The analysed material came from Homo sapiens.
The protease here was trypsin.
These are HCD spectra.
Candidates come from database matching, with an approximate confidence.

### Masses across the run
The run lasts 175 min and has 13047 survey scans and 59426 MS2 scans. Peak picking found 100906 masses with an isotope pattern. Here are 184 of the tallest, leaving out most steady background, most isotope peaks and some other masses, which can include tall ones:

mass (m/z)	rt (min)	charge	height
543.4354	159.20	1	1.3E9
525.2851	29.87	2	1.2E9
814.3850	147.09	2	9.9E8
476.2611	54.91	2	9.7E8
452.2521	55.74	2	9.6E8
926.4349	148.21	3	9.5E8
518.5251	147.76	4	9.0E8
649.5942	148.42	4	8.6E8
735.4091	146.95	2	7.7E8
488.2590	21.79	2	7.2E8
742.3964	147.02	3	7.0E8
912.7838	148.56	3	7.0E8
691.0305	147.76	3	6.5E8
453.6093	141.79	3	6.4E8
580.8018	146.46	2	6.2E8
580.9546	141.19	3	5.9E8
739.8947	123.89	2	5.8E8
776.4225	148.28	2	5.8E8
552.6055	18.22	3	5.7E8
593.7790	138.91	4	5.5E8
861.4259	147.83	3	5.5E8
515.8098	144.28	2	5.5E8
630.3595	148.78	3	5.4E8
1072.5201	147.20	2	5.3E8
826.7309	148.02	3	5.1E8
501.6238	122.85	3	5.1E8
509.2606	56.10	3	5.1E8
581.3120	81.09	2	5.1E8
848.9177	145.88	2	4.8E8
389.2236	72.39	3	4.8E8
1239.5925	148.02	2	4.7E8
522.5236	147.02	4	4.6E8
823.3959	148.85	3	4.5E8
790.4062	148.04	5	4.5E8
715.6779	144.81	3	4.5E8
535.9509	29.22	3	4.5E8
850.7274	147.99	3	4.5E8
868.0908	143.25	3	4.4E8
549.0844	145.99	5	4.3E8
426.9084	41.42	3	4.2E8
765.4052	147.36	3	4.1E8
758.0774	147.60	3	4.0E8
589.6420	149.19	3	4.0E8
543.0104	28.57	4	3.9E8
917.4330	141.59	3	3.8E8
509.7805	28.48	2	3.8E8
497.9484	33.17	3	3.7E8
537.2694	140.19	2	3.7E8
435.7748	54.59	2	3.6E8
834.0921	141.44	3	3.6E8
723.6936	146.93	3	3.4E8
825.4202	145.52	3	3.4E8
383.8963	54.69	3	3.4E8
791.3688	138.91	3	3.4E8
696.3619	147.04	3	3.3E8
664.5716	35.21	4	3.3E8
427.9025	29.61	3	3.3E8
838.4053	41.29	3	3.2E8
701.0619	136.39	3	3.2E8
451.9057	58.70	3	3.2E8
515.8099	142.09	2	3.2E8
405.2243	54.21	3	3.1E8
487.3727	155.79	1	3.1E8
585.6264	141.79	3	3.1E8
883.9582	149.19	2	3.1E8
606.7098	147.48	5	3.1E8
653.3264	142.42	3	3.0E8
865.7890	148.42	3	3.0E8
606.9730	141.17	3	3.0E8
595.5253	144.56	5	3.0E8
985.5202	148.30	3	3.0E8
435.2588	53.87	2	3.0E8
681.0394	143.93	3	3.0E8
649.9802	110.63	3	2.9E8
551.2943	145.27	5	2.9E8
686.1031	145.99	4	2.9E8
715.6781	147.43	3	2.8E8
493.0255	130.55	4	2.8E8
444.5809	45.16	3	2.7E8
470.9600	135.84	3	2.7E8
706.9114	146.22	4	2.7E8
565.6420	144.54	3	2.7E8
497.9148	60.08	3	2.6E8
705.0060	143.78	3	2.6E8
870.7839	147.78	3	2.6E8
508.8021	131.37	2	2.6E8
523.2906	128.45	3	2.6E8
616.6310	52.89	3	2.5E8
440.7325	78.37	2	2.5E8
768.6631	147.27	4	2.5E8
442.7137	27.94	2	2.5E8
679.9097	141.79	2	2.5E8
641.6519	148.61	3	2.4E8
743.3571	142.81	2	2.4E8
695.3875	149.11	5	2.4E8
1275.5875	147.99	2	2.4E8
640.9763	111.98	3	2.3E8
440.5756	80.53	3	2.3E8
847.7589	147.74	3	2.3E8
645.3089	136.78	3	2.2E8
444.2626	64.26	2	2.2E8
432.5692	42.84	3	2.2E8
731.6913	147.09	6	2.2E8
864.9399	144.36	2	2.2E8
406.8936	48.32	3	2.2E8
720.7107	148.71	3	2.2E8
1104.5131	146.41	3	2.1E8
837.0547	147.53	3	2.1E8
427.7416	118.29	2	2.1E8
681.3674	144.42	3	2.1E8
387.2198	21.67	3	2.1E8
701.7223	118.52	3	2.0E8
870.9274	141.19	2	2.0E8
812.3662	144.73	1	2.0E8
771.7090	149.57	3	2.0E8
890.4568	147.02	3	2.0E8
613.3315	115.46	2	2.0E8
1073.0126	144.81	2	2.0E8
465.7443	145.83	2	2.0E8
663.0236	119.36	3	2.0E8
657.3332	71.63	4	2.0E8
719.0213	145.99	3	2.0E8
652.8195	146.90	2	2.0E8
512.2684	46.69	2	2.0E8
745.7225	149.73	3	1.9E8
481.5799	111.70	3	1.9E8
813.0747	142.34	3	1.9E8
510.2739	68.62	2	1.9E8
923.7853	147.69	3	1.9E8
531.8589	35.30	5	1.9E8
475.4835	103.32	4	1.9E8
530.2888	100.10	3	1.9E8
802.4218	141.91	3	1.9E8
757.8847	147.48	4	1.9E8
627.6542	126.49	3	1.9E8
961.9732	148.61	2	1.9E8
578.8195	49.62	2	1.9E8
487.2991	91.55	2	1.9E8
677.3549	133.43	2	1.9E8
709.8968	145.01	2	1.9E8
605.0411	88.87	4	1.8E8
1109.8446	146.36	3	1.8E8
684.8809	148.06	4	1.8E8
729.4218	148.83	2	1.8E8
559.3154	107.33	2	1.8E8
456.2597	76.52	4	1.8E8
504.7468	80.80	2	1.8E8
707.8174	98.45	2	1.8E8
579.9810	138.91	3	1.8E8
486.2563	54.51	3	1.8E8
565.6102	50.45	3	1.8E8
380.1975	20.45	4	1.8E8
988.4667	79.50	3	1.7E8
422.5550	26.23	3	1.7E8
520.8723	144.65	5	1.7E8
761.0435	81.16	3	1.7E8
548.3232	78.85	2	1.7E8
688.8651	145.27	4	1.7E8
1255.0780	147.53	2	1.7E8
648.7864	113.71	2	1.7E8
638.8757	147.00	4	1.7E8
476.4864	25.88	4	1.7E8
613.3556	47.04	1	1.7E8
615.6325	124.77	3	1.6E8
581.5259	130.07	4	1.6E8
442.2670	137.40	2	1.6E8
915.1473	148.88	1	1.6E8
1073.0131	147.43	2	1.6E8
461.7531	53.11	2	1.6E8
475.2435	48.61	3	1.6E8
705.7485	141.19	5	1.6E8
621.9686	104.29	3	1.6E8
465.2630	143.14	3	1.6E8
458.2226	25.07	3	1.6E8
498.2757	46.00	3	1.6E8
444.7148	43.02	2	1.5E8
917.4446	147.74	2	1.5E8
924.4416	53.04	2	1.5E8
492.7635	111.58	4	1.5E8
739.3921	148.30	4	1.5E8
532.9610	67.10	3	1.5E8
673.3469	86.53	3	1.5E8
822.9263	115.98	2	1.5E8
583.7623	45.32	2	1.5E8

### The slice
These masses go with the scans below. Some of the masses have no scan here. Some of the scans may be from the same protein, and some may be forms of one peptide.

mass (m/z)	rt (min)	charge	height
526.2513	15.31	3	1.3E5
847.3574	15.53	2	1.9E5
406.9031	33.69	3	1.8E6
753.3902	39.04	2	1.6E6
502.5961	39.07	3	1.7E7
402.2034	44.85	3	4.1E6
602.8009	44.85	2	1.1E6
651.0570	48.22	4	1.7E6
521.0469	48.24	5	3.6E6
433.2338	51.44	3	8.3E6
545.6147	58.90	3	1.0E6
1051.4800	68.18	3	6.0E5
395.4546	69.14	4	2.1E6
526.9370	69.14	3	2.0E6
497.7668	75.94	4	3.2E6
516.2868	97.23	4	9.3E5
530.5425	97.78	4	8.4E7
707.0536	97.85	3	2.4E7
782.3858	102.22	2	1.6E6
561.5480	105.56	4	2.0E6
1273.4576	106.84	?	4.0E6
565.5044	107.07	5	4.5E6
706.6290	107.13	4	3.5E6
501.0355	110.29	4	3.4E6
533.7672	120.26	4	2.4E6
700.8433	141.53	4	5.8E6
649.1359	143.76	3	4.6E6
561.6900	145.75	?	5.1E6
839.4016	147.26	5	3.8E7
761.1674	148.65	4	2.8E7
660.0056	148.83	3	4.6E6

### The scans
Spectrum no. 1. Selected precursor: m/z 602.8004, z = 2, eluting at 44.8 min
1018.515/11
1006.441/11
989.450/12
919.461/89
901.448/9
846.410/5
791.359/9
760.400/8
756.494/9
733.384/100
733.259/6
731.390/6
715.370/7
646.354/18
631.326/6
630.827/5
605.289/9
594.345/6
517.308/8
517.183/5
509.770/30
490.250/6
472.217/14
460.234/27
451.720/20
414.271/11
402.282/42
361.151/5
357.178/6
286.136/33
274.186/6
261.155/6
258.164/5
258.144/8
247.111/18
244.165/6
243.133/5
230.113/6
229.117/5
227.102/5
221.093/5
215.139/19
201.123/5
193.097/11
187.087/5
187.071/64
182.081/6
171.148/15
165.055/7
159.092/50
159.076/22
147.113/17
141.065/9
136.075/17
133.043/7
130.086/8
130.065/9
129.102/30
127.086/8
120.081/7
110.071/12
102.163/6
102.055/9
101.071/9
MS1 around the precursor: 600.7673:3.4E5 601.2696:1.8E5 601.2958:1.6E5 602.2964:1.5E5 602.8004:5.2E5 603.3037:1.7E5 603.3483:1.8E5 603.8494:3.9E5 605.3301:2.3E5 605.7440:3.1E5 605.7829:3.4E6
Leading candidate: GEVWSEDVRK [99%]
Protein: Mitochondrial intermediate peptidase (MIPEP, Q99797)
Explained peaks:
102.055  imm(E)
129.102  y1-H2O
130.086  y1-NH3
147.113  y1
159.076  a2
159.092  imm(W)
187.071  b2
201.123  internal-EV-CO
229.117  internal-EV
258.144  a3
286.136  b3
402.282  y3
451.720  y7-NH3(2+)
460.234  y7(2+)
472.217  b4
509.770  y8(2+)
517.308  y4
646.354  y5
715.370  y6-H2O
733.384  y6
901.448  y7-H2O
919.461  y7

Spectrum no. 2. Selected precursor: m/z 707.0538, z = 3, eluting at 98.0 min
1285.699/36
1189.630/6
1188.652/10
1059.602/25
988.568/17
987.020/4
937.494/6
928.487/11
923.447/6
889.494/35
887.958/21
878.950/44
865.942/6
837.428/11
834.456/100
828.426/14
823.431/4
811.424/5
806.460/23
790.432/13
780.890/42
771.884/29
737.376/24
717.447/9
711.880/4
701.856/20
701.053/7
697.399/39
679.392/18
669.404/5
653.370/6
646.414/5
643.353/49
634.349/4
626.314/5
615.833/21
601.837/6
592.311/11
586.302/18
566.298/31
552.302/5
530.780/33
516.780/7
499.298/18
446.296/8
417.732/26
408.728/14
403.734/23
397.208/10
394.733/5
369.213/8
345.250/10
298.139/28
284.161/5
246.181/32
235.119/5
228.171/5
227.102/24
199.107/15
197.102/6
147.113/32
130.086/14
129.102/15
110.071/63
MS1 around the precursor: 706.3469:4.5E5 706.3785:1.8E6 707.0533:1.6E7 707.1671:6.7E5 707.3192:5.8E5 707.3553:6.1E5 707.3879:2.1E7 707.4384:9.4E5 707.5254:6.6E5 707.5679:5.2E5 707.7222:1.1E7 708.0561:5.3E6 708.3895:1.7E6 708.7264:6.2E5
Leading candidate: GRVSVPTHPEAVGDASLTVVK [99%]
Protein: Versican core protein (VCAN, P13611)
Explained peaks:
110.071  imm(H)
129.102  y1-H2O
130.086  y1-NH3
147.113  y1
197.102  b2-NH3
199.107  internal-PT
227.102  internal-PE
228.171  y2-H2O
235.119  internal-HP
246.181  y2
284.161  internal-SVP
298.139  internal-PEA
345.250  y3
397.208  internal-PEAV
408.728  b8-H2O(2+)
417.732  b8(2+)
446.296  y4
499.298  b5
530.780  b10(2+)
566.298  b11(2+)
615.833  b12(2+)
634.349  y13-H2O(2+)
643.353  y13(2+)
646.414  y6
669.404  a7
679.392  b7-H2O
697.399  b7
701.053  parent-H2O(3+)
701.856  b14(2+)
711.880  y14(2+)
717.447  y7
737.376  b15(2+)
771.884  b16-H2O(2+)
780.890  b16(2+)
806.460  a8
828.426  b17-H2O(2+)
834.456  b8
837.428  b17(2+)
878.950  b18-H2O(2+)
887.958  b18(2+)
889.494  y9
928.487  b19-H2O(2+)
937.494  b19(2+)
987.020  b20(2+)
988.568  y10
1059.602  y11
1188.652  y12
1285.699  y13

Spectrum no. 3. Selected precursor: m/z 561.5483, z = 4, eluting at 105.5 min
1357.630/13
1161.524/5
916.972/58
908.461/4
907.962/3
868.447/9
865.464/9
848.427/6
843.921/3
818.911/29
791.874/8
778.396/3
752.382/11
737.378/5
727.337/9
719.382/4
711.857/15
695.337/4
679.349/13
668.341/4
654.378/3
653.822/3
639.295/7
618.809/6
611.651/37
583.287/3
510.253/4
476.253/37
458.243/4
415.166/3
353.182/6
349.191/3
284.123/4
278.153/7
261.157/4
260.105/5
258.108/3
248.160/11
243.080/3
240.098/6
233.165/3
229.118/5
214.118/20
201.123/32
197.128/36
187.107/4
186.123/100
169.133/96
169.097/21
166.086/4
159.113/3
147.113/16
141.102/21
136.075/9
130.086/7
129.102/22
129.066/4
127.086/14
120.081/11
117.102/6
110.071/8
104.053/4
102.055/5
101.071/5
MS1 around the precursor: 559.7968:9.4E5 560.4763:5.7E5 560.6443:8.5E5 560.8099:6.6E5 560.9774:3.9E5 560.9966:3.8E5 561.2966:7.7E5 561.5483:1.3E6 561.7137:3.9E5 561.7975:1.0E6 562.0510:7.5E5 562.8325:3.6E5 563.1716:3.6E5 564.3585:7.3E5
Leading candidate: NVPVPVYC[Carbamidomethyl]RPLVEKDPTMK selected as M+1 [99%]
Protein: C-Jun-amino-terminal kinase-interacting protein 3 (MAPK8IP3, Q9UPT6)
Explained peaks:
102.055  imm(E)
104.053  imm(M)
129.102  y1-H2O
130.086  y1-NH3
136.075  imm(Y)
147.113  y1
169.133  internal-VP-CO
186.123  a2
197.128  internal-VP
201.123  internal-VE-CO
214.118  b2
229.118  internal-VE
278.153  y2
458.243  y4-H2O
476.253  y4
611.651  y15(3+)
737.378  y12(2+)
818.911  y13(2+)
868.447  y14(2+)
907.962  y15-H2O(2+)
908.461  y15-NH3(2+)
916.972  y15(2+)

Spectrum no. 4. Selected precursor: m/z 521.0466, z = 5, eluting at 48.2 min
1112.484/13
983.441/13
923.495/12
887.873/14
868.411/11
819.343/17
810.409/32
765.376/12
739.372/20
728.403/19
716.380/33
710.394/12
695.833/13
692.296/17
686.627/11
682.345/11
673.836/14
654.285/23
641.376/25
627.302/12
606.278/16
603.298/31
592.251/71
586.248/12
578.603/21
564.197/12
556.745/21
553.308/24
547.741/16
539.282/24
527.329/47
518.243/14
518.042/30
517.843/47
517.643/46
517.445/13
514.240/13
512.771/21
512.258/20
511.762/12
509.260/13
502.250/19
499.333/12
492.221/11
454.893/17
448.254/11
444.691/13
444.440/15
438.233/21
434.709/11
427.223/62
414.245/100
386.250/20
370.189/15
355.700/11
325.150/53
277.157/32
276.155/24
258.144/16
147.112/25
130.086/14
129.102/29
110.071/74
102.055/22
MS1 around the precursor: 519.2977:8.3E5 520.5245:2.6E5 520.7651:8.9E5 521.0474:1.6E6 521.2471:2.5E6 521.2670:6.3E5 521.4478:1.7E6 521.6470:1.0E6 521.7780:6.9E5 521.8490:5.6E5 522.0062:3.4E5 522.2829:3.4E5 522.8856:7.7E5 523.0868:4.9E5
Leading candidate: RVSALNSVHC[Carbamidomethyl]EHVEDEGESRYK [99%]
Protein: Acetyl-CoA carboxylase 1 (ACACA, Q13085)
Explained peaks:
102.055  imm(E)
110.071  imm(H)
129.102  y1-H2O
130.086  y1-NH3
147.112  y1
258.144  internal-VSA
277.157  y4(2+)
355.700  b7-H2O(2+)
370.189  y6(2+)
386.250  a4
414.245  b4
434.709  y7(2+)
492.221  y8(2+)
499.333  a5
517.445  parent-H2O(5+)
517.643  parent-NH3(5+)
517.843  parent-NH3(5+) 13C
518.042  parent-NH3(5+) 13C2
518.243  parent-NH3(5+) 13C3
527.329  b5
547.741  y9-H2O(2+)
553.308  y4
556.745  y9(2+)
564.197  internal-HC[Carbamidomethyl]EH
578.603  b15(3+)
592.251  y14(3+)
606.278  y10(2+)
627.302  b11(2+)
641.376  b6
654.285  y16(3+)
682.345  y5
692.296  y17(3+)
695.833  b12(2+)
710.394  b7-H2O
728.403  b7
739.372  y6
819.343  y13(2+)
868.411  y7
887.873  y14(2+)
983.441  y8
1112.484  y9

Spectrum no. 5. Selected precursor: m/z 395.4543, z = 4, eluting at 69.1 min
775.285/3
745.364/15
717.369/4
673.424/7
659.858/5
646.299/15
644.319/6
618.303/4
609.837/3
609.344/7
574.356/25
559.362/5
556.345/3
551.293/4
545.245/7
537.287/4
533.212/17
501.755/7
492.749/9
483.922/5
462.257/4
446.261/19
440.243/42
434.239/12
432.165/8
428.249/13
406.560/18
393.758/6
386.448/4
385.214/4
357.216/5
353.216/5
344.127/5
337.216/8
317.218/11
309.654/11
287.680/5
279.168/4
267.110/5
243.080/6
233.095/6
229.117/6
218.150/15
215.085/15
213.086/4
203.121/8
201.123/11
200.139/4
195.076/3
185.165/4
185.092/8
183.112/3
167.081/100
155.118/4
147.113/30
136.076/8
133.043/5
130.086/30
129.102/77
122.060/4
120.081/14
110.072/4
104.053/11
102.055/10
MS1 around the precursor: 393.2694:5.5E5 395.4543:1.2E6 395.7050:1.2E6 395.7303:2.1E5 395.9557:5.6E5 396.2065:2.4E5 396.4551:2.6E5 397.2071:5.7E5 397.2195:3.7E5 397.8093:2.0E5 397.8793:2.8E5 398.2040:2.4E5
Leading candidate: EMTC[Carbamidomethyl]RDIVKEVAK [99%]
Protein: Proteasome subunit alpha type-3 (PSMA3, P25788)
Explained peaks:
102.055  a1
104.053  imm(M)
129.102  y1-H2O
130.086  y1-NH3
133.043  imm(C(cam))
147.113  y1
200.139  y2-H2O
201.123  y2-NH3
218.150  y2
229.117  internal-DI
233.095  a2
243.080  b2-H2O
279.168  y5-NH3(2+)
287.680  y5(2+)
317.218  y3
337.216  y6(2+)
344.127  b3-H2O
353.216  y9(3+)
357.216  internal-VKE
393.758  y7(2+)
406.560  y10(3+)
428.249  y4-H2O
432.165  internal-C[Carbamidomethyl]RD
440.243  y11(3+)
446.261  y4
483.922  y12(3+)
533.212  internal-TC[Carbamidomethyl]RD
556.345  y5-H2O
574.356  y5
659.858  y11(2+)
673.424  y6
775.285  b6-H2O

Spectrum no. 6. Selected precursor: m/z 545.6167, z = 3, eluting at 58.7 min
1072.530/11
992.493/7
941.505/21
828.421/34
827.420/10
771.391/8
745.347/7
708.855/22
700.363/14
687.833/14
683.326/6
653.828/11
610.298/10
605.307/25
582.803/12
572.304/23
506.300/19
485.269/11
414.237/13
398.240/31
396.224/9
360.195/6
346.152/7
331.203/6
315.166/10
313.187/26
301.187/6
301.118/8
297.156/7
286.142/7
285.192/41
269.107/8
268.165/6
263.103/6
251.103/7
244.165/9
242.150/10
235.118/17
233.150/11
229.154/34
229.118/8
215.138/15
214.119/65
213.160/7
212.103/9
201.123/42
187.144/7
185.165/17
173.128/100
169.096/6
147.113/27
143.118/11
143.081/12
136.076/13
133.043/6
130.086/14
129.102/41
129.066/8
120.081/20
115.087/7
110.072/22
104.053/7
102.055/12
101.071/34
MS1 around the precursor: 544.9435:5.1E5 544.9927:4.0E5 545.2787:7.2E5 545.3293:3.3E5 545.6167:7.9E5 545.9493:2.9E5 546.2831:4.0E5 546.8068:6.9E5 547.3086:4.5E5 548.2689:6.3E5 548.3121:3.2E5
Leading candidate: SLQPHMIGAQSSPGPK [99%]
Protein: Triple functional domain protein (TRIO, O75962)
Explained peaks:
101.071  imm(Q)
104.053  imm(M)
110.072  imm(H)
129.066  internal-GA
129.102  y1-H2O
130.086  y1-NH3
147.113  y1
173.128  a2
201.123  b2
235.118  internal-PH
242.150  internal-LQ
244.165  y2
269.107  internal-HM
301.187  y3
398.240  y4
485.269  y5
572.304  y6
605.307  y12(2+)
610.298  b12-H2O(2+)
653.828  y13(2+)
687.833  b14-NH3(2+)
700.363  y7
708.855  y14-H2O(2+)
828.421  y9
941.505  y10

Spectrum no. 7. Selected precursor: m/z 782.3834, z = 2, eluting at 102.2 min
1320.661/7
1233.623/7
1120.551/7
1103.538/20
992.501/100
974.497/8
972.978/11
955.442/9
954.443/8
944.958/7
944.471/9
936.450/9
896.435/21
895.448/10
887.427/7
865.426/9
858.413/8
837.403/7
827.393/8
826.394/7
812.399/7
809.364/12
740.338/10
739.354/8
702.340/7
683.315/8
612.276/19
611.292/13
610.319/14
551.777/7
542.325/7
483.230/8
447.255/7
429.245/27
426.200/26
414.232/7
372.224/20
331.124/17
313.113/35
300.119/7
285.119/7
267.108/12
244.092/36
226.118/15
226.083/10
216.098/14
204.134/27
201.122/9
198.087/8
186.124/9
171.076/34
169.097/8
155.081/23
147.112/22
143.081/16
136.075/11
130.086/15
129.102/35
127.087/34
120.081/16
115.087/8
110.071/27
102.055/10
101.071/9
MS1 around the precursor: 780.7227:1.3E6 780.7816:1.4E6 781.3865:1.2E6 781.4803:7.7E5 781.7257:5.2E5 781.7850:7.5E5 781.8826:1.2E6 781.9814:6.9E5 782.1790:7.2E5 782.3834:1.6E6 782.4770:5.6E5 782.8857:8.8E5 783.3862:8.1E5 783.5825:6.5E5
Leading candidate: NESLQPLGDYGVGSK [98%]
Protein: C-Jun-amino-terminal kinase-interacting protein 3 (MAPK8IP3, Q9UPT6)
Explained peaks:
101.071  imm(Q)
102.055  imm(E)
129.102  y1-H2O
130.086  y1-NH3
136.075  imm(Y)
147.112  y1
201.122  internal-SL
216.098  a2
226.083  b2-H2O
226.118  internal-QP
244.092  b2
313.113  b3-H2O
331.124  b3
372.224  y4-H2O
426.200  b4-H2O
429.245  y5-H2O
447.255  y5
551.777  y11-H2O(2+)
610.319  y6
895.448  y9
954.443  b9
955.442  b9 13C
974.497  y10-H2O
992.501  y10
1103.538  y11-NH3
1120.551  y11

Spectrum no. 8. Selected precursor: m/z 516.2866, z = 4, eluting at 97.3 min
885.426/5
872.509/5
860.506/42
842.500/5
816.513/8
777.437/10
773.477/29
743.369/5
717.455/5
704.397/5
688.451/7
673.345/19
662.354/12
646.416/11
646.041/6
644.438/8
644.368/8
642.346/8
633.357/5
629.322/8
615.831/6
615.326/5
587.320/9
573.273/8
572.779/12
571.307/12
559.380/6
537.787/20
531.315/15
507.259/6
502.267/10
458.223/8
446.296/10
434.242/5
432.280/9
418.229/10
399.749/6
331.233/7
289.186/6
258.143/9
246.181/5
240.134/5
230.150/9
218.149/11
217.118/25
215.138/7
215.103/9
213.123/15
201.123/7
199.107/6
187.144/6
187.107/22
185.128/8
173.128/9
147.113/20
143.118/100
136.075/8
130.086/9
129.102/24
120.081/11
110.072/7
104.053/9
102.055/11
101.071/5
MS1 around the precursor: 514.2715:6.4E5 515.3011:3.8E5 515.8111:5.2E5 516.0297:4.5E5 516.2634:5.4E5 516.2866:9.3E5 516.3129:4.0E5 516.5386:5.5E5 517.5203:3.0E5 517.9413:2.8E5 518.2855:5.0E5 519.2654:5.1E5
Relative to scan 2, the neutral mass is about 57.02 Da lighter. Recurring here: that scan's y1, y2, y4, y6 and y7. Moved by the same mass, divided by the ion's charge: scan 2's b8 to 777.437 (b7 here), b10(2+) to 502.267 (b9(2+) here), b11(2+) to 537.787 (b10(2+) here), b12(2+) to 587.320 (b11(2+) here), b14(2+) to 673.345 (b13(2+) here).
Leading candidate: RVSVPTHPEAVGDASLTVVK [99%]
Protein: Versican core protein (VCAN, P13611)
Explained peaks:
102.055  imm(E)
110.072  imm(H)
120.081  b2-NH3(2+)
129.102  y1-H2O
130.086  y1-NH3
147.113  y1
173.128  y3(2+)
215.138  y4-NH3(2+)
246.181  y2
446.296  y4
502.267  b9(2+)
537.787  b10(2+)
559.380  y5
587.320  b11(2+)
615.831  b12(2+)
646.416  y6
673.345  b13(2+)
717.455  y7
743.369  b15-H2O(2+)
777.437  b7

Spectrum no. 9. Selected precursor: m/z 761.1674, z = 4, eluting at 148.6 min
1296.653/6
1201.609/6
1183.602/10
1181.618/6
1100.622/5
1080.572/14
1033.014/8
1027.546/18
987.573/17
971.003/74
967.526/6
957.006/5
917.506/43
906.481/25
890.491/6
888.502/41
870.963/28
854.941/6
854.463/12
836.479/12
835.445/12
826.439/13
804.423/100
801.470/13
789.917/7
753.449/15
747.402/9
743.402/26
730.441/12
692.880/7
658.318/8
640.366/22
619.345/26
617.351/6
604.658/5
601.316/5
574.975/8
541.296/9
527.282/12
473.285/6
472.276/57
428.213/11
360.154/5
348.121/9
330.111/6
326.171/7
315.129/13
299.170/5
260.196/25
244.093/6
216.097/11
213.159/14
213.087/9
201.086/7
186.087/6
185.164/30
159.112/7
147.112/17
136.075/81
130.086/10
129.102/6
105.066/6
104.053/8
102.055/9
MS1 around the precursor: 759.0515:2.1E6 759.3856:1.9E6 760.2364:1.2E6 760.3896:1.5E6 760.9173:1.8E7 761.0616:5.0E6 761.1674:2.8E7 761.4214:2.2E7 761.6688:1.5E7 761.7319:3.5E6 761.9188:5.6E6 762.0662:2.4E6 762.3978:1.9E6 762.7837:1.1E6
Leading candidate: ASSRLLVRPTSSETPSAAELVSAIEELVK selected as M+1 [90%]
Protein: Triple functional domain protein (TRIO, O75962)
Explained peaks:
102.055  imm(E)
129.102  y1-H2O
130.086  y1-NH3
147.112  y1
604.658  b18(3+)
617.351  y5
692.880  b13(2+)
743.402  b14(2+)
747.402  b22(3+)
801.470  y7
826.439  b16-H2O(2+)
835.445  b16(2+)
870.963  b17(2+)
888.502  y8
906.481  b18(2+)
971.003  b19(2+)
987.573  y9
1027.546  b20(2+)

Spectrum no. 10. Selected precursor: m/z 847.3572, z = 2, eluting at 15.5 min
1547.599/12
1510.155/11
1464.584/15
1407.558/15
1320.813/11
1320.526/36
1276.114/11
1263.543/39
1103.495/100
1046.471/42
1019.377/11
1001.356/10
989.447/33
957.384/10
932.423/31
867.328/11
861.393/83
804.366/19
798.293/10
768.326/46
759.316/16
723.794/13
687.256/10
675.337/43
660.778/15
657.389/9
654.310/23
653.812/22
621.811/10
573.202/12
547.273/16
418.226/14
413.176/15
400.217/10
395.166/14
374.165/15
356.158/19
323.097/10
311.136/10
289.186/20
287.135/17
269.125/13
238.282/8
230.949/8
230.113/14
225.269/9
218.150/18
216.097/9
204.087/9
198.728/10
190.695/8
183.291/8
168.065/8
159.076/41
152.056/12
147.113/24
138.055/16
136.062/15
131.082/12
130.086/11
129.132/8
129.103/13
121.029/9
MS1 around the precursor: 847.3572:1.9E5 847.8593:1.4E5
Leading candidate: SAAGSGC[Carbamidomethyl]GGGAGEGAEEAAK [99%]
Protein: Triple functional domain protein (TRIO, O75962)
Explained peaks:
129.103  y1-H2O
130.086  y1-NH3
131.082  a2
147.113  y1
159.076  b2
216.097  internal-AGS
218.150  y2
230.113  b3
269.125  b4-H2O
287.135  b4
289.186  y3
356.158  b5-H2O
374.165  b5
400.217  y4-H2O
413.176  b6-H2O
418.226  y4
547.273  y5
573.202  b7-H2O
660.778  y15(2+)
675.337  y7
687.256  b9-H2O
723.794  y17-H2O(2+)
759.316  y18-H2O(2+)
768.326  y18(2+)
804.366  y8
861.393  y9
932.423  y10
989.447  y11
1001.356  b13-H2O
1019.377  b13
1046.471  y12
1103.495  y13
1263.543  y14
1320.526  y15
1407.558  y16
1464.584  y17
1547.599  b19

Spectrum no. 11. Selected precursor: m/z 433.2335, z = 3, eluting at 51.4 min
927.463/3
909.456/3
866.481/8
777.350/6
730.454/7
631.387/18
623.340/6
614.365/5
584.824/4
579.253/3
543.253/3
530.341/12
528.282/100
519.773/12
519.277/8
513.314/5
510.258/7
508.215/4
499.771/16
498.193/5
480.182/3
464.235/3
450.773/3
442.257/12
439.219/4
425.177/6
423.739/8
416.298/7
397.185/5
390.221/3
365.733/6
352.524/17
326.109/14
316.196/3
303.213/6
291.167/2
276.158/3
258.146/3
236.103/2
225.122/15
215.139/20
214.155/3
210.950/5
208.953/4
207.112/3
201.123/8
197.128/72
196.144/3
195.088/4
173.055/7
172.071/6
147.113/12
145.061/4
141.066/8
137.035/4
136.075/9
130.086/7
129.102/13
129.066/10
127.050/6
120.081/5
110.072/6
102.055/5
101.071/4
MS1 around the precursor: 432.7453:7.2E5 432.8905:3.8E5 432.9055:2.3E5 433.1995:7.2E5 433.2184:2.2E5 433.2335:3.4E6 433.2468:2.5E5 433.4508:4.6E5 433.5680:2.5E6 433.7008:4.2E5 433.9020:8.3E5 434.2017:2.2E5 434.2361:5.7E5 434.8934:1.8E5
Leading candidate: no confident match

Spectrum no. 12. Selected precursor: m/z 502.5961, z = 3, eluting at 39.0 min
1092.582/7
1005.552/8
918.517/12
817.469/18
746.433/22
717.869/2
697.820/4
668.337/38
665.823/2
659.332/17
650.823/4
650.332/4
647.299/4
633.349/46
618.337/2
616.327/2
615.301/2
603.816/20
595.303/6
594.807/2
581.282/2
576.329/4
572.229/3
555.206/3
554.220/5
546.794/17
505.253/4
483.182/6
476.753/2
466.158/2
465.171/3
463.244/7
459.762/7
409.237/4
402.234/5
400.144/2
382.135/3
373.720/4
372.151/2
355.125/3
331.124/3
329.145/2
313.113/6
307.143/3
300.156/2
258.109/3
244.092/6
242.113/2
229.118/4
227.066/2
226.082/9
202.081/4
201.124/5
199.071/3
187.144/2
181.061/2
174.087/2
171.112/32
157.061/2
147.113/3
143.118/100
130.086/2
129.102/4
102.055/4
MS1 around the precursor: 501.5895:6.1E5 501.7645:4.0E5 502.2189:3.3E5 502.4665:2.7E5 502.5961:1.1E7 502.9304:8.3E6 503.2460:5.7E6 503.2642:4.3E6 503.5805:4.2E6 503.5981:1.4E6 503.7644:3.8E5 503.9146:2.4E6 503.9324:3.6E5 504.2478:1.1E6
Leading candidate: AVENSSTAIGIRC[Carbamidomethyl]K [99%]
Protein: Proteasome subunit alpha type-3 (PSMA3, P25788)
Explained peaks:
102.055  imm(E)
129.102  y1-H2O
130.086  y1-NH3
143.118  a2
147.113  y1
171.112  b2
174.087  internal-NS-CO
201.124  internal-VE-CO
202.081  internal-NS
226.082  internal-EN-H2O
229.118  internal-VE
244.092  internal-EN
300.156  b3
307.143  y2
313.113  internal-ENS-H2O
331.124  internal-ENS
373.720  y6(2+)
409.237  y7(2+)
459.762  y8(2+)
463.244  y3
546.794  y10(2+)
576.329  y4
594.807  y11-H2O(2+)
595.303  y11-NH3(2+)
603.816  y11(2+)
616.327  y5-NH3
633.349  y5
659.332  y12-H2O(2+)
668.337  y12(2+)
717.869  y13(2+)
746.433  y6
817.469  y7
918.517  y8
1005.552  y9
1092.582  y10

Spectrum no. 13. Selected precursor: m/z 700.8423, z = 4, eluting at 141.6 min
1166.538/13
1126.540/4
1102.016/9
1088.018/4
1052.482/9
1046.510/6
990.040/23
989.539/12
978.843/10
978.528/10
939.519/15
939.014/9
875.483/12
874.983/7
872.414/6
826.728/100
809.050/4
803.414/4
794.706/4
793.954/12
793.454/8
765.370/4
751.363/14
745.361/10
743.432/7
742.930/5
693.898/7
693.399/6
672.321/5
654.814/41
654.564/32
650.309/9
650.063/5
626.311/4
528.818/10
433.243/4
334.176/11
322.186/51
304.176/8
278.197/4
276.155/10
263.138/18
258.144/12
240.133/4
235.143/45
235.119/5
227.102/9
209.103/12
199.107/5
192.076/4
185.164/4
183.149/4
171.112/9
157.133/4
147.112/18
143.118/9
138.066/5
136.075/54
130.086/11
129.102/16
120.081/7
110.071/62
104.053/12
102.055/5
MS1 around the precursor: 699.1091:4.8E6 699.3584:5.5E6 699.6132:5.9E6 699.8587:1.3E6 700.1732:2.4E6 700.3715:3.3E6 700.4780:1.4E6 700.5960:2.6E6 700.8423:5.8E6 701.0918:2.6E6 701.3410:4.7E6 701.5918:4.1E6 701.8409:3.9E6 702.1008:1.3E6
Leading candidate: IAHPEPAFREAAEEAC[Carbamidomethyl]RSIGTMVEK selected as M+1 [90%]
Protein: Mitochondrial intermediate peptidase (MIPEP, Q99797)
Explained peaks:
102.055  imm(E)
104.053  imm(M)
110.071  imm(H)
120.081  imm(F)
129.102  y1-H2O
130.086  y1-NH3
147.112  y1
157.133  a2
258.144  y2-H2O
276.155  y2
304.176  b3-H2O
322.186  b3
626.311  y11(2+)
654.564  y23(4+)
654.814  y23(4+) 13C
672.321  y24(4+)
751.363  y20(3+)
765.370  b21(3+)
809.050  b22(3+)
826.728  y22(3+)
872.414  y23(3+)
1088.018  b20-H2O(2+)
1126.540  y20(2+)

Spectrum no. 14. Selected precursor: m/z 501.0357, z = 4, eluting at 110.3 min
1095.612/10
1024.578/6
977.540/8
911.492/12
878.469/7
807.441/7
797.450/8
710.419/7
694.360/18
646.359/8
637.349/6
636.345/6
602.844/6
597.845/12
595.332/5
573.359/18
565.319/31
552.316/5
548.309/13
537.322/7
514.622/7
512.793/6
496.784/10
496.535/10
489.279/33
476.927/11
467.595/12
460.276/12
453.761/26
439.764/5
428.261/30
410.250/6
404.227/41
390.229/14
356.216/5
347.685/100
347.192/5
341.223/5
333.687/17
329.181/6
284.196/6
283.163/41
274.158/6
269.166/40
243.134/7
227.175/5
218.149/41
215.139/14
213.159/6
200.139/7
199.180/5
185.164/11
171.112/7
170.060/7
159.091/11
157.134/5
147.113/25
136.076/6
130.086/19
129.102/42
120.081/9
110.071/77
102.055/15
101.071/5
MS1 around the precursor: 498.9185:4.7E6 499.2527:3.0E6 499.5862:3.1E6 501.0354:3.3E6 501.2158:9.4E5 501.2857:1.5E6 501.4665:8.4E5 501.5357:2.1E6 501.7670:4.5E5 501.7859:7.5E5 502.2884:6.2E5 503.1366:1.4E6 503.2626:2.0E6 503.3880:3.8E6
Leading candidate: RALSHEIVALNSHLLEAK [99%]
Protein: Brain-enriched guanylate kinase-associated protein (BEGAIN, Q9BUH8)
Explained peaks:
102.055  imm(E)
110.071  imm(H)
129.102  y1-H2O
130.086  y1-NH3
147.113  y1
171.112  internal-VA
185.164  internal-IV-CO
199.180  internal-LL-CO
200.139  y2-H2O
213.159  internal-IV
215.139  internal-EI-CO
218.149  y2
227.175  internal-LL
243.134  internal-EI
274.158  b5-H2O(2+)
283.163  b5(2+)
284.196  internal-IVA
329.181  y3-H2O
347.192  y3
347.685  b6(2+)
356.216  internal-LLE
404.227  b7(2+)
410.250  b4-H2O
428.261  b4
453.761  b8(2+)
460.276  y4
476.927  b13(3+)
489.279  b9(2+)
496.535  parent-H2O(4+)
496.784  parent-H2O(4+) 13C
512.793  y9(2+)
514.622  b14(3+)
537.322  a5
548.309  y10(2+)
552.316  b15(3+)
565.319  b5
573.359  y5
595.332  b16(3+)
597.845  y11(2+)
602.844  b11(2+)
637.349  b12-H2O(2+)
646.359  b12(2+)
694.360  b6
710.419  y6
797.450  y7
807.441  b7
911.492  y8
1024.578  y9
1095.612  y10

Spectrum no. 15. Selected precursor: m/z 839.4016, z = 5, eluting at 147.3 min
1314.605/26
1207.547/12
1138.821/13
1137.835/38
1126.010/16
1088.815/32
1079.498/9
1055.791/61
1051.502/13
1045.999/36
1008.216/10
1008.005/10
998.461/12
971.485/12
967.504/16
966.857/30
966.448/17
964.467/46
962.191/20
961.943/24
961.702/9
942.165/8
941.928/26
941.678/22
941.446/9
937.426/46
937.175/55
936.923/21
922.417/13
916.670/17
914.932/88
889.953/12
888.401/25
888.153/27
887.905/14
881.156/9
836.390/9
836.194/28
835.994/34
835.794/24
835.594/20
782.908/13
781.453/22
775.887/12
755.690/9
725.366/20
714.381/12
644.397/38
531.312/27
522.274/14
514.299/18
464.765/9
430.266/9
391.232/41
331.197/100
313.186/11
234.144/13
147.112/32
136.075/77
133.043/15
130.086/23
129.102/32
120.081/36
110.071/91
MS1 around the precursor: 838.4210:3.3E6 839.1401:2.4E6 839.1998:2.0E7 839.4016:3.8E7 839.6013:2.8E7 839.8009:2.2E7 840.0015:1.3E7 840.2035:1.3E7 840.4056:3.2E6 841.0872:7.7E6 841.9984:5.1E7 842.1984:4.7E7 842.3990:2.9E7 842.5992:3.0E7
Leading candidate: AGVRTYGFRSPQETYDVYC[Carbamidomethyl]YVDHLDGDVFHLTVPSK selected as M+1 [99%]
Protein: Versican core protein (VCAN, P13611)
Explained peaks:
110.071  imm(H)
120.081  imm(F)
129.102  y1-H2O
130.086  y1-NH3
133.043  imm(C(cam))
136.075  imm(Y)
147.112  y1
234.144  y2
313.186  y3-H2O
331.197  y3
391.232  y7(2+)
430.266  y4
464.765  y8(2+)
514.299  y9(2+)
522.274  y14(3+)
531.312  y5
644.397  y6
714.381  y13(2+)
725.366  b13(2+)
755.690  y19(3+)
775.887  b14(2+)
781.453  y7
782.908  y14(2+)
835.594  parent-H2O(5+)
835.794  parent-NH3(5+)
835.994  parent-NH3(5+) 13C
836.194  parent-NH3(5+) 13C2
836.390  parent-NH3(5+) 13C3
889.953  y16(2+)
914.932  b16(2+)
922.417  b23(3+)
964.467  b17(2+)
971.485  y17(2+)
998.461  b25(3+)
1045.999  b18(2+)
1051.502  y18(2+)
1088.815  b28(3+)
1126.010  b19(2+)
1207.547  b20(2+)
1314.605  b22(2+)

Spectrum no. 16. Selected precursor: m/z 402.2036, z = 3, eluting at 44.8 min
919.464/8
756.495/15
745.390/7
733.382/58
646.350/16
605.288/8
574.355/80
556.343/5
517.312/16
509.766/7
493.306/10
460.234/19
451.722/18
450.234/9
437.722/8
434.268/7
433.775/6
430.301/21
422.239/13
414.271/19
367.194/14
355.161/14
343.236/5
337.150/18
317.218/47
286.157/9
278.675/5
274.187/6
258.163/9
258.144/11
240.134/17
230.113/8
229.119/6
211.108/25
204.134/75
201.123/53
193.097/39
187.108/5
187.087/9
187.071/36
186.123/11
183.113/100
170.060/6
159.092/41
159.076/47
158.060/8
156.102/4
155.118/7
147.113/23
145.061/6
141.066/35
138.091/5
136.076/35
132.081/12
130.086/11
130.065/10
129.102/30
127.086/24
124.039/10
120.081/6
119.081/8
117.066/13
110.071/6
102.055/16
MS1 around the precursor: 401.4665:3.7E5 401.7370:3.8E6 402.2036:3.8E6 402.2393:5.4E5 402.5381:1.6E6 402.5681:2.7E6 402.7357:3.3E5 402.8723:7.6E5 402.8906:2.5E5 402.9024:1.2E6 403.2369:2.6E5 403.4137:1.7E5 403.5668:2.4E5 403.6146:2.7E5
Same neutral mass as scan 1, in a different charge state and at about the same time. Recurring here: scan 1's b2, y1, y4, y5, y6, y7, y7(2+) and y8(2+).
Leading candidate: GEVWSEDVRK [99%]
Protein: Mitochondrial intermediate peptidase (MIPEP, Q99797)
Explained peaks:
102.055  imm(E)
129.102  y1-H2O
130.086  y1-NH3
147.113  y1
159.076  a2
159.092  imm(W)
187.071  b2
258.144  a3
367.194  y6(2+)
451.722  y7-NH3(2+)
460.234  y7(2+)
509.766  y8(2+)
517.312  y4
646.350  y5
733.382  y6
919.464  y7

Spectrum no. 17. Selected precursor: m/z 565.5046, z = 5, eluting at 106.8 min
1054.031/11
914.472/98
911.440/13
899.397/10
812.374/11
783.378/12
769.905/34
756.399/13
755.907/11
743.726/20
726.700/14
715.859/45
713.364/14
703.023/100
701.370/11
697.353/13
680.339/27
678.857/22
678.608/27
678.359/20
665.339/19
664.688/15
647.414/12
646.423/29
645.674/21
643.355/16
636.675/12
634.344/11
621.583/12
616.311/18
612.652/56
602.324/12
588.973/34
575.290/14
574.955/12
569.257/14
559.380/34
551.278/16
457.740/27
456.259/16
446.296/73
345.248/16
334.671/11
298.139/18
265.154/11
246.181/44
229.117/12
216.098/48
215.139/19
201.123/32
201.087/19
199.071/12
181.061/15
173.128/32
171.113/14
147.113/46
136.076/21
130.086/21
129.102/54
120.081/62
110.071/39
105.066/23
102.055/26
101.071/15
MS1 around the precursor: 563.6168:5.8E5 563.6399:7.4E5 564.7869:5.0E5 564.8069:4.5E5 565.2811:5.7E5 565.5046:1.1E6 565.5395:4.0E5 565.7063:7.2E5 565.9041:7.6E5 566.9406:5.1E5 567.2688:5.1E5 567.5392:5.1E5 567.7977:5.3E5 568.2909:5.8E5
Compared with scan 2, this peptide measures about 704.35 Da heavier. The peaks in common include that scan's y1, y2, y3, y4 and y13(2+). Shifted by that mass, divided by the ion's charge: scan 2's b8(2+) to 769.905 (b14(2+) here), b14(2+) to 1054.031 (b20(2+) here).
Leading candidate: IGQDYKGRVSVPTHPEAVGDASLTVVK [99%]
Protein: Versican core protein (VCAN, P13611)
Explained peaks:
101.071  imm(Q)
102.055  imm(E)
110.071  imm(H)
129.102  y1-H2O
130.086  y1-NH3
136.076  imm(Y)
147.113  y1
171.113  b2
173.128  y3(2+)
201.087  internal-EA
201.123  internal-SL
215.139  y4-NH3(2+)
246.181  y2
298.139  internal-PEA
345.248  y3
446.296  y4
559.380  y5
569.257  internal-PEAVGD
588.973  b16(3+)
602.324  b11(2+)
612.652  b17(3+)
634.344  y13-H2O(2+)
643.355  y13(2+)
645.674  b18(3+)
664.688  b19(3+)
701.370  b13(2+)
703.023  b20(3+)
726.700  b21(3+)
769.905  b14(2+)
1054.031  b20(2+)

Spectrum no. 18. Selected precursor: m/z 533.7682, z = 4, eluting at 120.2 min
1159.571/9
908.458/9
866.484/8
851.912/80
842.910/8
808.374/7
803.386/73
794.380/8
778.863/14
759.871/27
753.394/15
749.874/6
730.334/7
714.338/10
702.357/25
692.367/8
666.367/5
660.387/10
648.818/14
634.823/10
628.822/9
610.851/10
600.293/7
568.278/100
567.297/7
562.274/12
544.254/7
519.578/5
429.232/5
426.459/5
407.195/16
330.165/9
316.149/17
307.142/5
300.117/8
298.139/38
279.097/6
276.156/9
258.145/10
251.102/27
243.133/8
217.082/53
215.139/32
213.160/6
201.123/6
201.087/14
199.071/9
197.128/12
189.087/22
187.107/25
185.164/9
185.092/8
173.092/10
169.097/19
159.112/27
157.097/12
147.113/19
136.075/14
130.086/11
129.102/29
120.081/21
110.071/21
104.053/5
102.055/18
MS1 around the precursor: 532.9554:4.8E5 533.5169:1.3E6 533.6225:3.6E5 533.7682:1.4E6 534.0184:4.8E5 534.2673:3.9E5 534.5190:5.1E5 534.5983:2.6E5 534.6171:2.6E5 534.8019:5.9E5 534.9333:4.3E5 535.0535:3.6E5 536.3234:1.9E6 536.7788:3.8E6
Leading candidate: VSELPSDFQERVSLHMEK selected as M+1 [99%]
Protein: Brain-enriched guanylate kinase-associated protein (BEGAIN, Q9BUH8)
Explained peaks:
102.055  imm(E)
104.053  imm(M)
110.071  imm(H)
120.081  imm(F)
129.102  y1-H2O
130.086  y1-NH3
147.113  y1
157.097  internal-PS-CO
159.112  a2
169.097  b2-H2O
185.092  internal-PS
187.107  b2
189.087  internal-SE-CO
199.071  internal-SE-H2O
201.123  internal-SL
215.139  internal-EL-CO
217.082  internal-SE
243.133  internal-EL
258.145  y2-H2O
276.156  y2
298.139  b3-H2O
300.117  internal-PSD
316.149  b3
330.165  internal-SEL
407.195  y3
429.232  b4
544.254  y4
568.278  y14(3+)
628.822  y10(2+)
702.357  y11(2+)
759.871  y12(2+)
794.380  y13-H2O(2+)
803.386  y13(2+)
842.910  y14-H2O(2+)
851.912  y14(2+)
908.458  y15(2+)

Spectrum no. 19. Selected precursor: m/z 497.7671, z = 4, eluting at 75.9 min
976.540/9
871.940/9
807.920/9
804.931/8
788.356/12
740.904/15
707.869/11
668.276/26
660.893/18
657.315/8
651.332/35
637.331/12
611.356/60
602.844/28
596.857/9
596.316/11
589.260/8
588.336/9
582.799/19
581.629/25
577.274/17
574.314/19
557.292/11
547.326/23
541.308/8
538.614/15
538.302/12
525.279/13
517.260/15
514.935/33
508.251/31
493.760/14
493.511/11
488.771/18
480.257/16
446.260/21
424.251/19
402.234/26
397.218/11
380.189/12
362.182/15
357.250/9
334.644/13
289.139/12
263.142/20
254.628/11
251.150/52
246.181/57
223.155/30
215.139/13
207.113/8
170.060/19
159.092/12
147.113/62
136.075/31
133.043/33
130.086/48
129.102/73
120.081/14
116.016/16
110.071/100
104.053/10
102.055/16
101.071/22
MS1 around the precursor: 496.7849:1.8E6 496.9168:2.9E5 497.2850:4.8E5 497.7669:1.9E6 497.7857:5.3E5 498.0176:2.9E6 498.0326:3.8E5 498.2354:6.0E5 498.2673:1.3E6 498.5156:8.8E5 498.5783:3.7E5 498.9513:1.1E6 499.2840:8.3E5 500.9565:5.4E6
Leading candidate: HLEQC[Carbamidomethyl]VQLRHLQAEVK [99%]
Protein: Triple functional domain protein (TRIO, O75962)
Explained peaks:
101.071  imm(Q)
102.055  imm(E)
110.071  imm(H)
129.102  y1-H2O
130.086  y1-NH3
133.043  imm(C(cam))
147.113  y1
223.155  a2
246.181  y2
251.150  b2
254.628  b4(2+)
334.644  b5(2+)
362.182  b3-H2O
380.189  b3
446.260  y4
480.257  a4
493.511  parent-NH3(4+)
493.760  parent-NH3(4+) 13C
508.251  b4
514.935  b12(3+)
538.614  b13(3+)
547.326  y9(2+)
557.292  y5-NH3
574.314  y5
581.629  b14(3+)
582.799  b9(2+)
602.844  y10-NH3(2+)
611.356  y10(2+)
651.332  b10(2+)
660.893  y11(2+)
668.276  b5
707.869  b11(2+)
740.904  y12(2+)
804.931  y13(2+)
871.940  b14(2+)

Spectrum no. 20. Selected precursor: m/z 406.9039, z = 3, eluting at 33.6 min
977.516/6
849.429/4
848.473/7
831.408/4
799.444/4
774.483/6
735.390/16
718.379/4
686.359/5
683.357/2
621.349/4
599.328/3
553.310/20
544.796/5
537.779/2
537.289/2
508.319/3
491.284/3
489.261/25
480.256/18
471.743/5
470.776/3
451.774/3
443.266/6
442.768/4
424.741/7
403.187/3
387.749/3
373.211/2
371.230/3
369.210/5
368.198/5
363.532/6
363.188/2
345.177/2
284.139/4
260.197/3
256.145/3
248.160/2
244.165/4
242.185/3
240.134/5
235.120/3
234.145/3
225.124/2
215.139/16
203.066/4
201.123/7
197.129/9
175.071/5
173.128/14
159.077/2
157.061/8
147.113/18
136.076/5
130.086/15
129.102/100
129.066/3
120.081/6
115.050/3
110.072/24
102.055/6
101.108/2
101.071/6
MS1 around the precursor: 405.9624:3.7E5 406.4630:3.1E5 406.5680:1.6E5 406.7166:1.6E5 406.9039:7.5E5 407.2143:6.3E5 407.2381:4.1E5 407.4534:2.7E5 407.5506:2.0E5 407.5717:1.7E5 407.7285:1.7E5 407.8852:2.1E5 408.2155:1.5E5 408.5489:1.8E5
Leading candidate: LKEINFRGNK [99%]
Protein: Leucine-rich repeat-containing protein 47 (LRRC47, Q8N1G4)
Explained peaks:
101.108  imm(K)
102.055  imm(E)
120.081  imm(F)
129.102  y1-H2O
130.086  y1-NH3
147.113  y1
234.145  b4-NH3(2+)
242.185  b2
368.198  y6(2+)
369.210  y9(3+)
371.230  b3
373.211  b6(2+)
424.741  y7(2+)
470.776  b8-H2O(2+)
480.256  y8-H2O(2+)
489.261  y8(2+)
544.796  y9-NH3(2+)
553.310  y9(2+)
621.349  y5
735.390  y6
848.473  y7
977.516  y8

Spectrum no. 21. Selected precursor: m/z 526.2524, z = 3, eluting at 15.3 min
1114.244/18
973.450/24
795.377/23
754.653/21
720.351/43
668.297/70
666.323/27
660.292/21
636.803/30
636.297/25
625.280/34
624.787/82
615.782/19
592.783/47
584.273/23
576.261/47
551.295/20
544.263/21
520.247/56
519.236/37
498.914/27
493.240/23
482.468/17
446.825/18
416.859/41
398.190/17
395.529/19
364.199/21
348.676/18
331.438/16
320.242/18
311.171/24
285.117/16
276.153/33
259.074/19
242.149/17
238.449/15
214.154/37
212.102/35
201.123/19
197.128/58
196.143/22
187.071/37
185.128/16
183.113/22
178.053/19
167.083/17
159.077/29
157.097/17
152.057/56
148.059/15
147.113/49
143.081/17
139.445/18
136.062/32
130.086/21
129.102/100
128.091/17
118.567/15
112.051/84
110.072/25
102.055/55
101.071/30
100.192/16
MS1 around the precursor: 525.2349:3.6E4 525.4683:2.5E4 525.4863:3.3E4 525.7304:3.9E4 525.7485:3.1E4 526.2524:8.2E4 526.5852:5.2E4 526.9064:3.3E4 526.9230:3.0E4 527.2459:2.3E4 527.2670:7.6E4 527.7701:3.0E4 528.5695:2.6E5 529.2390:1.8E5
Leading candidate: QLSPNGGQEDTRM[Oxidation]K [99%]
Protein: C-Jun-amino-terminal kinase-interacting protein 3 (MAPK8IP3, Q9UPT6)
Explained peaks:
101.071  a1
102.055  imm(E)
129.102  y1-H2O
130.086  y1-NH3
147.113  y1
214.154  a2
242.149  b2
276.153  y4(2+)
311.171  b3-H2O
398.190  y6(2+)
416.859  y11(3+)
519.236  y9(2+)
520.247  parent-H2O(3+)
544.263  y10-CH4SO(2+)
551.295  y4
576.261  y10(2+)
592.783  y11-CH4SO(2+)
615.782  y11-H2O(2+)
624.787  y11(2+)
636.297  b7-H2O
666.323  y5
668.297  y12(2+)
795.377  y6

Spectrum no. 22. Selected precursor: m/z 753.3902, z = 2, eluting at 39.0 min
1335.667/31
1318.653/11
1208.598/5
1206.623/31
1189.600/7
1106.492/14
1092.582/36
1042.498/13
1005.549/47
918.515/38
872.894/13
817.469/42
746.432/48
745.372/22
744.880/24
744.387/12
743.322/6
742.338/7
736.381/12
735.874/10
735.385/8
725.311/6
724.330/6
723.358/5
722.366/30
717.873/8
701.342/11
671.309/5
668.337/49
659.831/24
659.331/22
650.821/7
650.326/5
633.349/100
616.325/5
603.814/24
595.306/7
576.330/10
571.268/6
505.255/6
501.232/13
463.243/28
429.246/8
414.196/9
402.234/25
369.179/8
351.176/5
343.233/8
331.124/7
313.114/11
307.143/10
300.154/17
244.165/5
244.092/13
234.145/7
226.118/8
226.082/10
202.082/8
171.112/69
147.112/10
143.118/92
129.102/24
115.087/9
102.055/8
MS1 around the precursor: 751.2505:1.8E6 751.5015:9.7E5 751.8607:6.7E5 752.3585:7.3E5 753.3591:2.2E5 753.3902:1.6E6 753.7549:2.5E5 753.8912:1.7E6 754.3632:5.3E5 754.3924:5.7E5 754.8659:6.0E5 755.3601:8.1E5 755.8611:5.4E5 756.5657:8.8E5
The same neutral mass as scan 12, in a different charge state and at about the same time. Shared peaks include scan 12's y6, y7, y8, y9, y10, y11(2+), y12(2+) and y13(2+).
Leading candidate: AVENSSTAIGIRC[Carbamidomethyl]K [99%]
Protein: Proteasome subunit alpha type-3 (PSMA3, P25788)
Explained peaks:
102.055  imm(E)
129.102  y1-H2O
143.118  a2
147.112  y1
171.112  b2
202.082  internal-NS
226.082  internal-EN-H2O
244.092  internal-EN
300.154  b3
307.143  y2
313.114  internal-ENS-H2O
331.124  internal-ENS
414.196  b4
463.243  y3
501.232  b5
576.330  y4
595.306  y11-NH3(2+)
603.814  y11(2+)
616.325  y5-NH3
633.349  y5
659.331  y12-H2O(2+)
659.831  y12-H2O(2+) 13C
668.337  y12(2+)
717.873  y13(2+)
742.338  b8-H2O
743.322  b8-NH3
744.387  parent-H2O(2+)
744.880  parent-NH3(2+)
746.432  y6
817.469  y7
918.515  y8
1005.549  y9
1092.582  y10
1189.600  y11-NH3
1206.623  y11
1335.667  y12

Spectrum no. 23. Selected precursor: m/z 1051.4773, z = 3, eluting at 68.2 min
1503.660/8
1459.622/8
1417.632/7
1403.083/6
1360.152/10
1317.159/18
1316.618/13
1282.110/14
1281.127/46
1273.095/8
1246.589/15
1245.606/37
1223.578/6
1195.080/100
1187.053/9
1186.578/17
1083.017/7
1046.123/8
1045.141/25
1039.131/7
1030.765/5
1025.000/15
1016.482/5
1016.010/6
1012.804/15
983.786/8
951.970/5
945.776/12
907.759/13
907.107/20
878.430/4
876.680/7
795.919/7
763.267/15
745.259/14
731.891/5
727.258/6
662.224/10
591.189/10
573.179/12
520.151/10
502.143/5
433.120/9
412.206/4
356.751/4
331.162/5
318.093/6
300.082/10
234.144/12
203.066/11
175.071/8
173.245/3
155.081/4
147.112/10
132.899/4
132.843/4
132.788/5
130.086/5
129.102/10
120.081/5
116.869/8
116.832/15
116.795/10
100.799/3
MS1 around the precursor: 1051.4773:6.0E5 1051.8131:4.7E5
Leading candidate: DSDDSAATPQDETVEERGRNEGLSSGTLSK selected as M+1 [90%]
Protein: Triple functional domain protein (TRIO, O75962)
Explained peaks:
129.102  y1-H2O
130.086  y1-NH3
147.112  y1
175.071  a2
203.066  b2
234.144  y2
300.082  b3-H2O
318.093  b3
331.162  internal-SAAT
433.120  b4
502.143  b5-H2O
520.151  b5
573.179  b6-H2O
591.189  b6
662.224  b7
745.259  b8-H2O
763.267  b8
795.919  y15(2+)
951.970  y18-NH3(2+)
983.786  y28(3+)
1012.804  y29(3+)
1016.010  y19-H2O(2+)
1016.482  y19-NH3(2+)
1025.000  y19(2+)
1045.141  parent-H2O(3+)
1186.578  y22-NH3(2+)
1195.080  y22(2+)
1245.606  y23(2+)
1281.127  y24(2+)
1360.152  y26(2+)
1403.083  b27(2+)
1459.622  b28(2+)

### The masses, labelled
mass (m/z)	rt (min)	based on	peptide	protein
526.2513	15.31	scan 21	QLSPNGGQEDTRM[Oxidation]K	MAPK8IP3
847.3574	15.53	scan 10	SAAGSGC[Carbamidomethyl]GGGAGEGAEEAAK	TRIO
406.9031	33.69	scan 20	LKEINFRGNK	LRRC47
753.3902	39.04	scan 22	AVENSSTAIGIRC[Carbamidomethyl]K	PSMA3
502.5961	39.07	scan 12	AVENSSTAIGIRC[Carbamidomethyl]K	PSMA3
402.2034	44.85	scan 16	GEVWSEDVRK	MIPEP
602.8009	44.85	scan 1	GEVWSEDVRK	MIPEP
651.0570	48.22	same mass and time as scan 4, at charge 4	RVSALNSVHC[Carbamidomethyl]EHVEDEGESRYK	ACACA
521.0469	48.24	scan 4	RVSALNSVHC[Carbamidomethyl]EHVEDEGESRYK	ACACA
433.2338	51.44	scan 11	unlabelled	-
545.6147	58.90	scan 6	SLQPHMIGAQSSPGPK	TRIO
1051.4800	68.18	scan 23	DSDDSAATPQDETVEERGRNEGLSSGTLSK selected as M+1	TRIO
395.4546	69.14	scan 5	EMTC[Carbamidomethyl]RDIVKEVAK	PSMA3
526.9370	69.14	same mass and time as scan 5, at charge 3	EMTC[Carbamidomethyl]RDIVKEVAK	PSMA3
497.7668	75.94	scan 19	HLEQC[Carbamidomethyl]VQLRHLQAEVK	TRIO
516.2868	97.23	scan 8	RVSVPTHPEAVGDASLTVVK	VCAN
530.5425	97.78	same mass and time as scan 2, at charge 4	GRVSVPTHPEAVGDASLTVVK	VCAN
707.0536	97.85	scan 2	GRVSVPTHPEAVGDASLTVVK	VCAN
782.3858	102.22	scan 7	NESLQPLGDYGVGSK	MAPK8IP3
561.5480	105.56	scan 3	NVPVPVYC[Carbamidomethyl]RPLVEKDPTMK selected as M+1	MAPK8IP3
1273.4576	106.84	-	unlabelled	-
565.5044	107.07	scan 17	IGQDYKGRVSVPTHPEAVGDASLTVVK	VCAN
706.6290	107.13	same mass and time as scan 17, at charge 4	IGQDYKGRVSVPTHPEAVGDASLTVVK	VCAN
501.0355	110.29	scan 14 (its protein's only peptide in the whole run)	RALSHEIVALNSHLLEAK	BEGAIN (rests on one peptide)
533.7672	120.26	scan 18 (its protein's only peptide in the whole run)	VSELPSDFQERVSLHMEK selected as M+1	BEGAIN (rests on one peptide)
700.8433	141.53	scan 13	IAHPEPAFREAAEEAC[Carbamidomethyl]RSIGTMVEK selected as M+1	MIPEP
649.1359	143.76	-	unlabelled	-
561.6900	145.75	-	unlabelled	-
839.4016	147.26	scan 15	AGVRTYGFRSPQETYDVYC[Carbamidomethyl]YVDHLDGDVFHLTVPSK selected as M+1	VCAN
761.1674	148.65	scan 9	ASSRLLVRPTSSETPSAAELVSAIEELVK selected as M+1	TRIO
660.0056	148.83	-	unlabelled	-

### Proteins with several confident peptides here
- Scans 1, 13 and 16: 2 peptides of Mitochondrial intermediate peptidase (MIPEP, Q99797). These scans cover residues 127-151 and 410-419 of its 713 residues.
- Scans 2, 8, 15 and 17: 4 peptides of Versican core protein (VCAN, P13611). These scans cover residues 93-119 and 225-260 of its 3396 residues.
- Scans 3, 7 and 21: 3 peptides of C-Jun-amino-terminal kinase-interacting protein 3 (MAPK8IP3, Q9UPT6). These scans cover residues 289-303 and 674-706 of its 1336 residues.
- Scans 5, 12 and 22: 2 peptides of Proteasome subunit alpha type-3 (PSMA3, P25788). These scans cover residues 30-43 and 184-196 of its 255 residues.
- Scans 6, 9, 10, 19 and 23: 5 peptides of Triple functional domain protein (TRIO, O75962). These scans cover residues 22-41, 902-917, 1752-1767, 1817-1846 and 1890-1918 of its 3097 residues.
- Scans 14 and 18: 2 peptides of Brain-enriched guanylate kinase-associated protein (BEGAIN, Q9BUH8). These scans cover residues 90-107 and 143-160 of its 593 residues.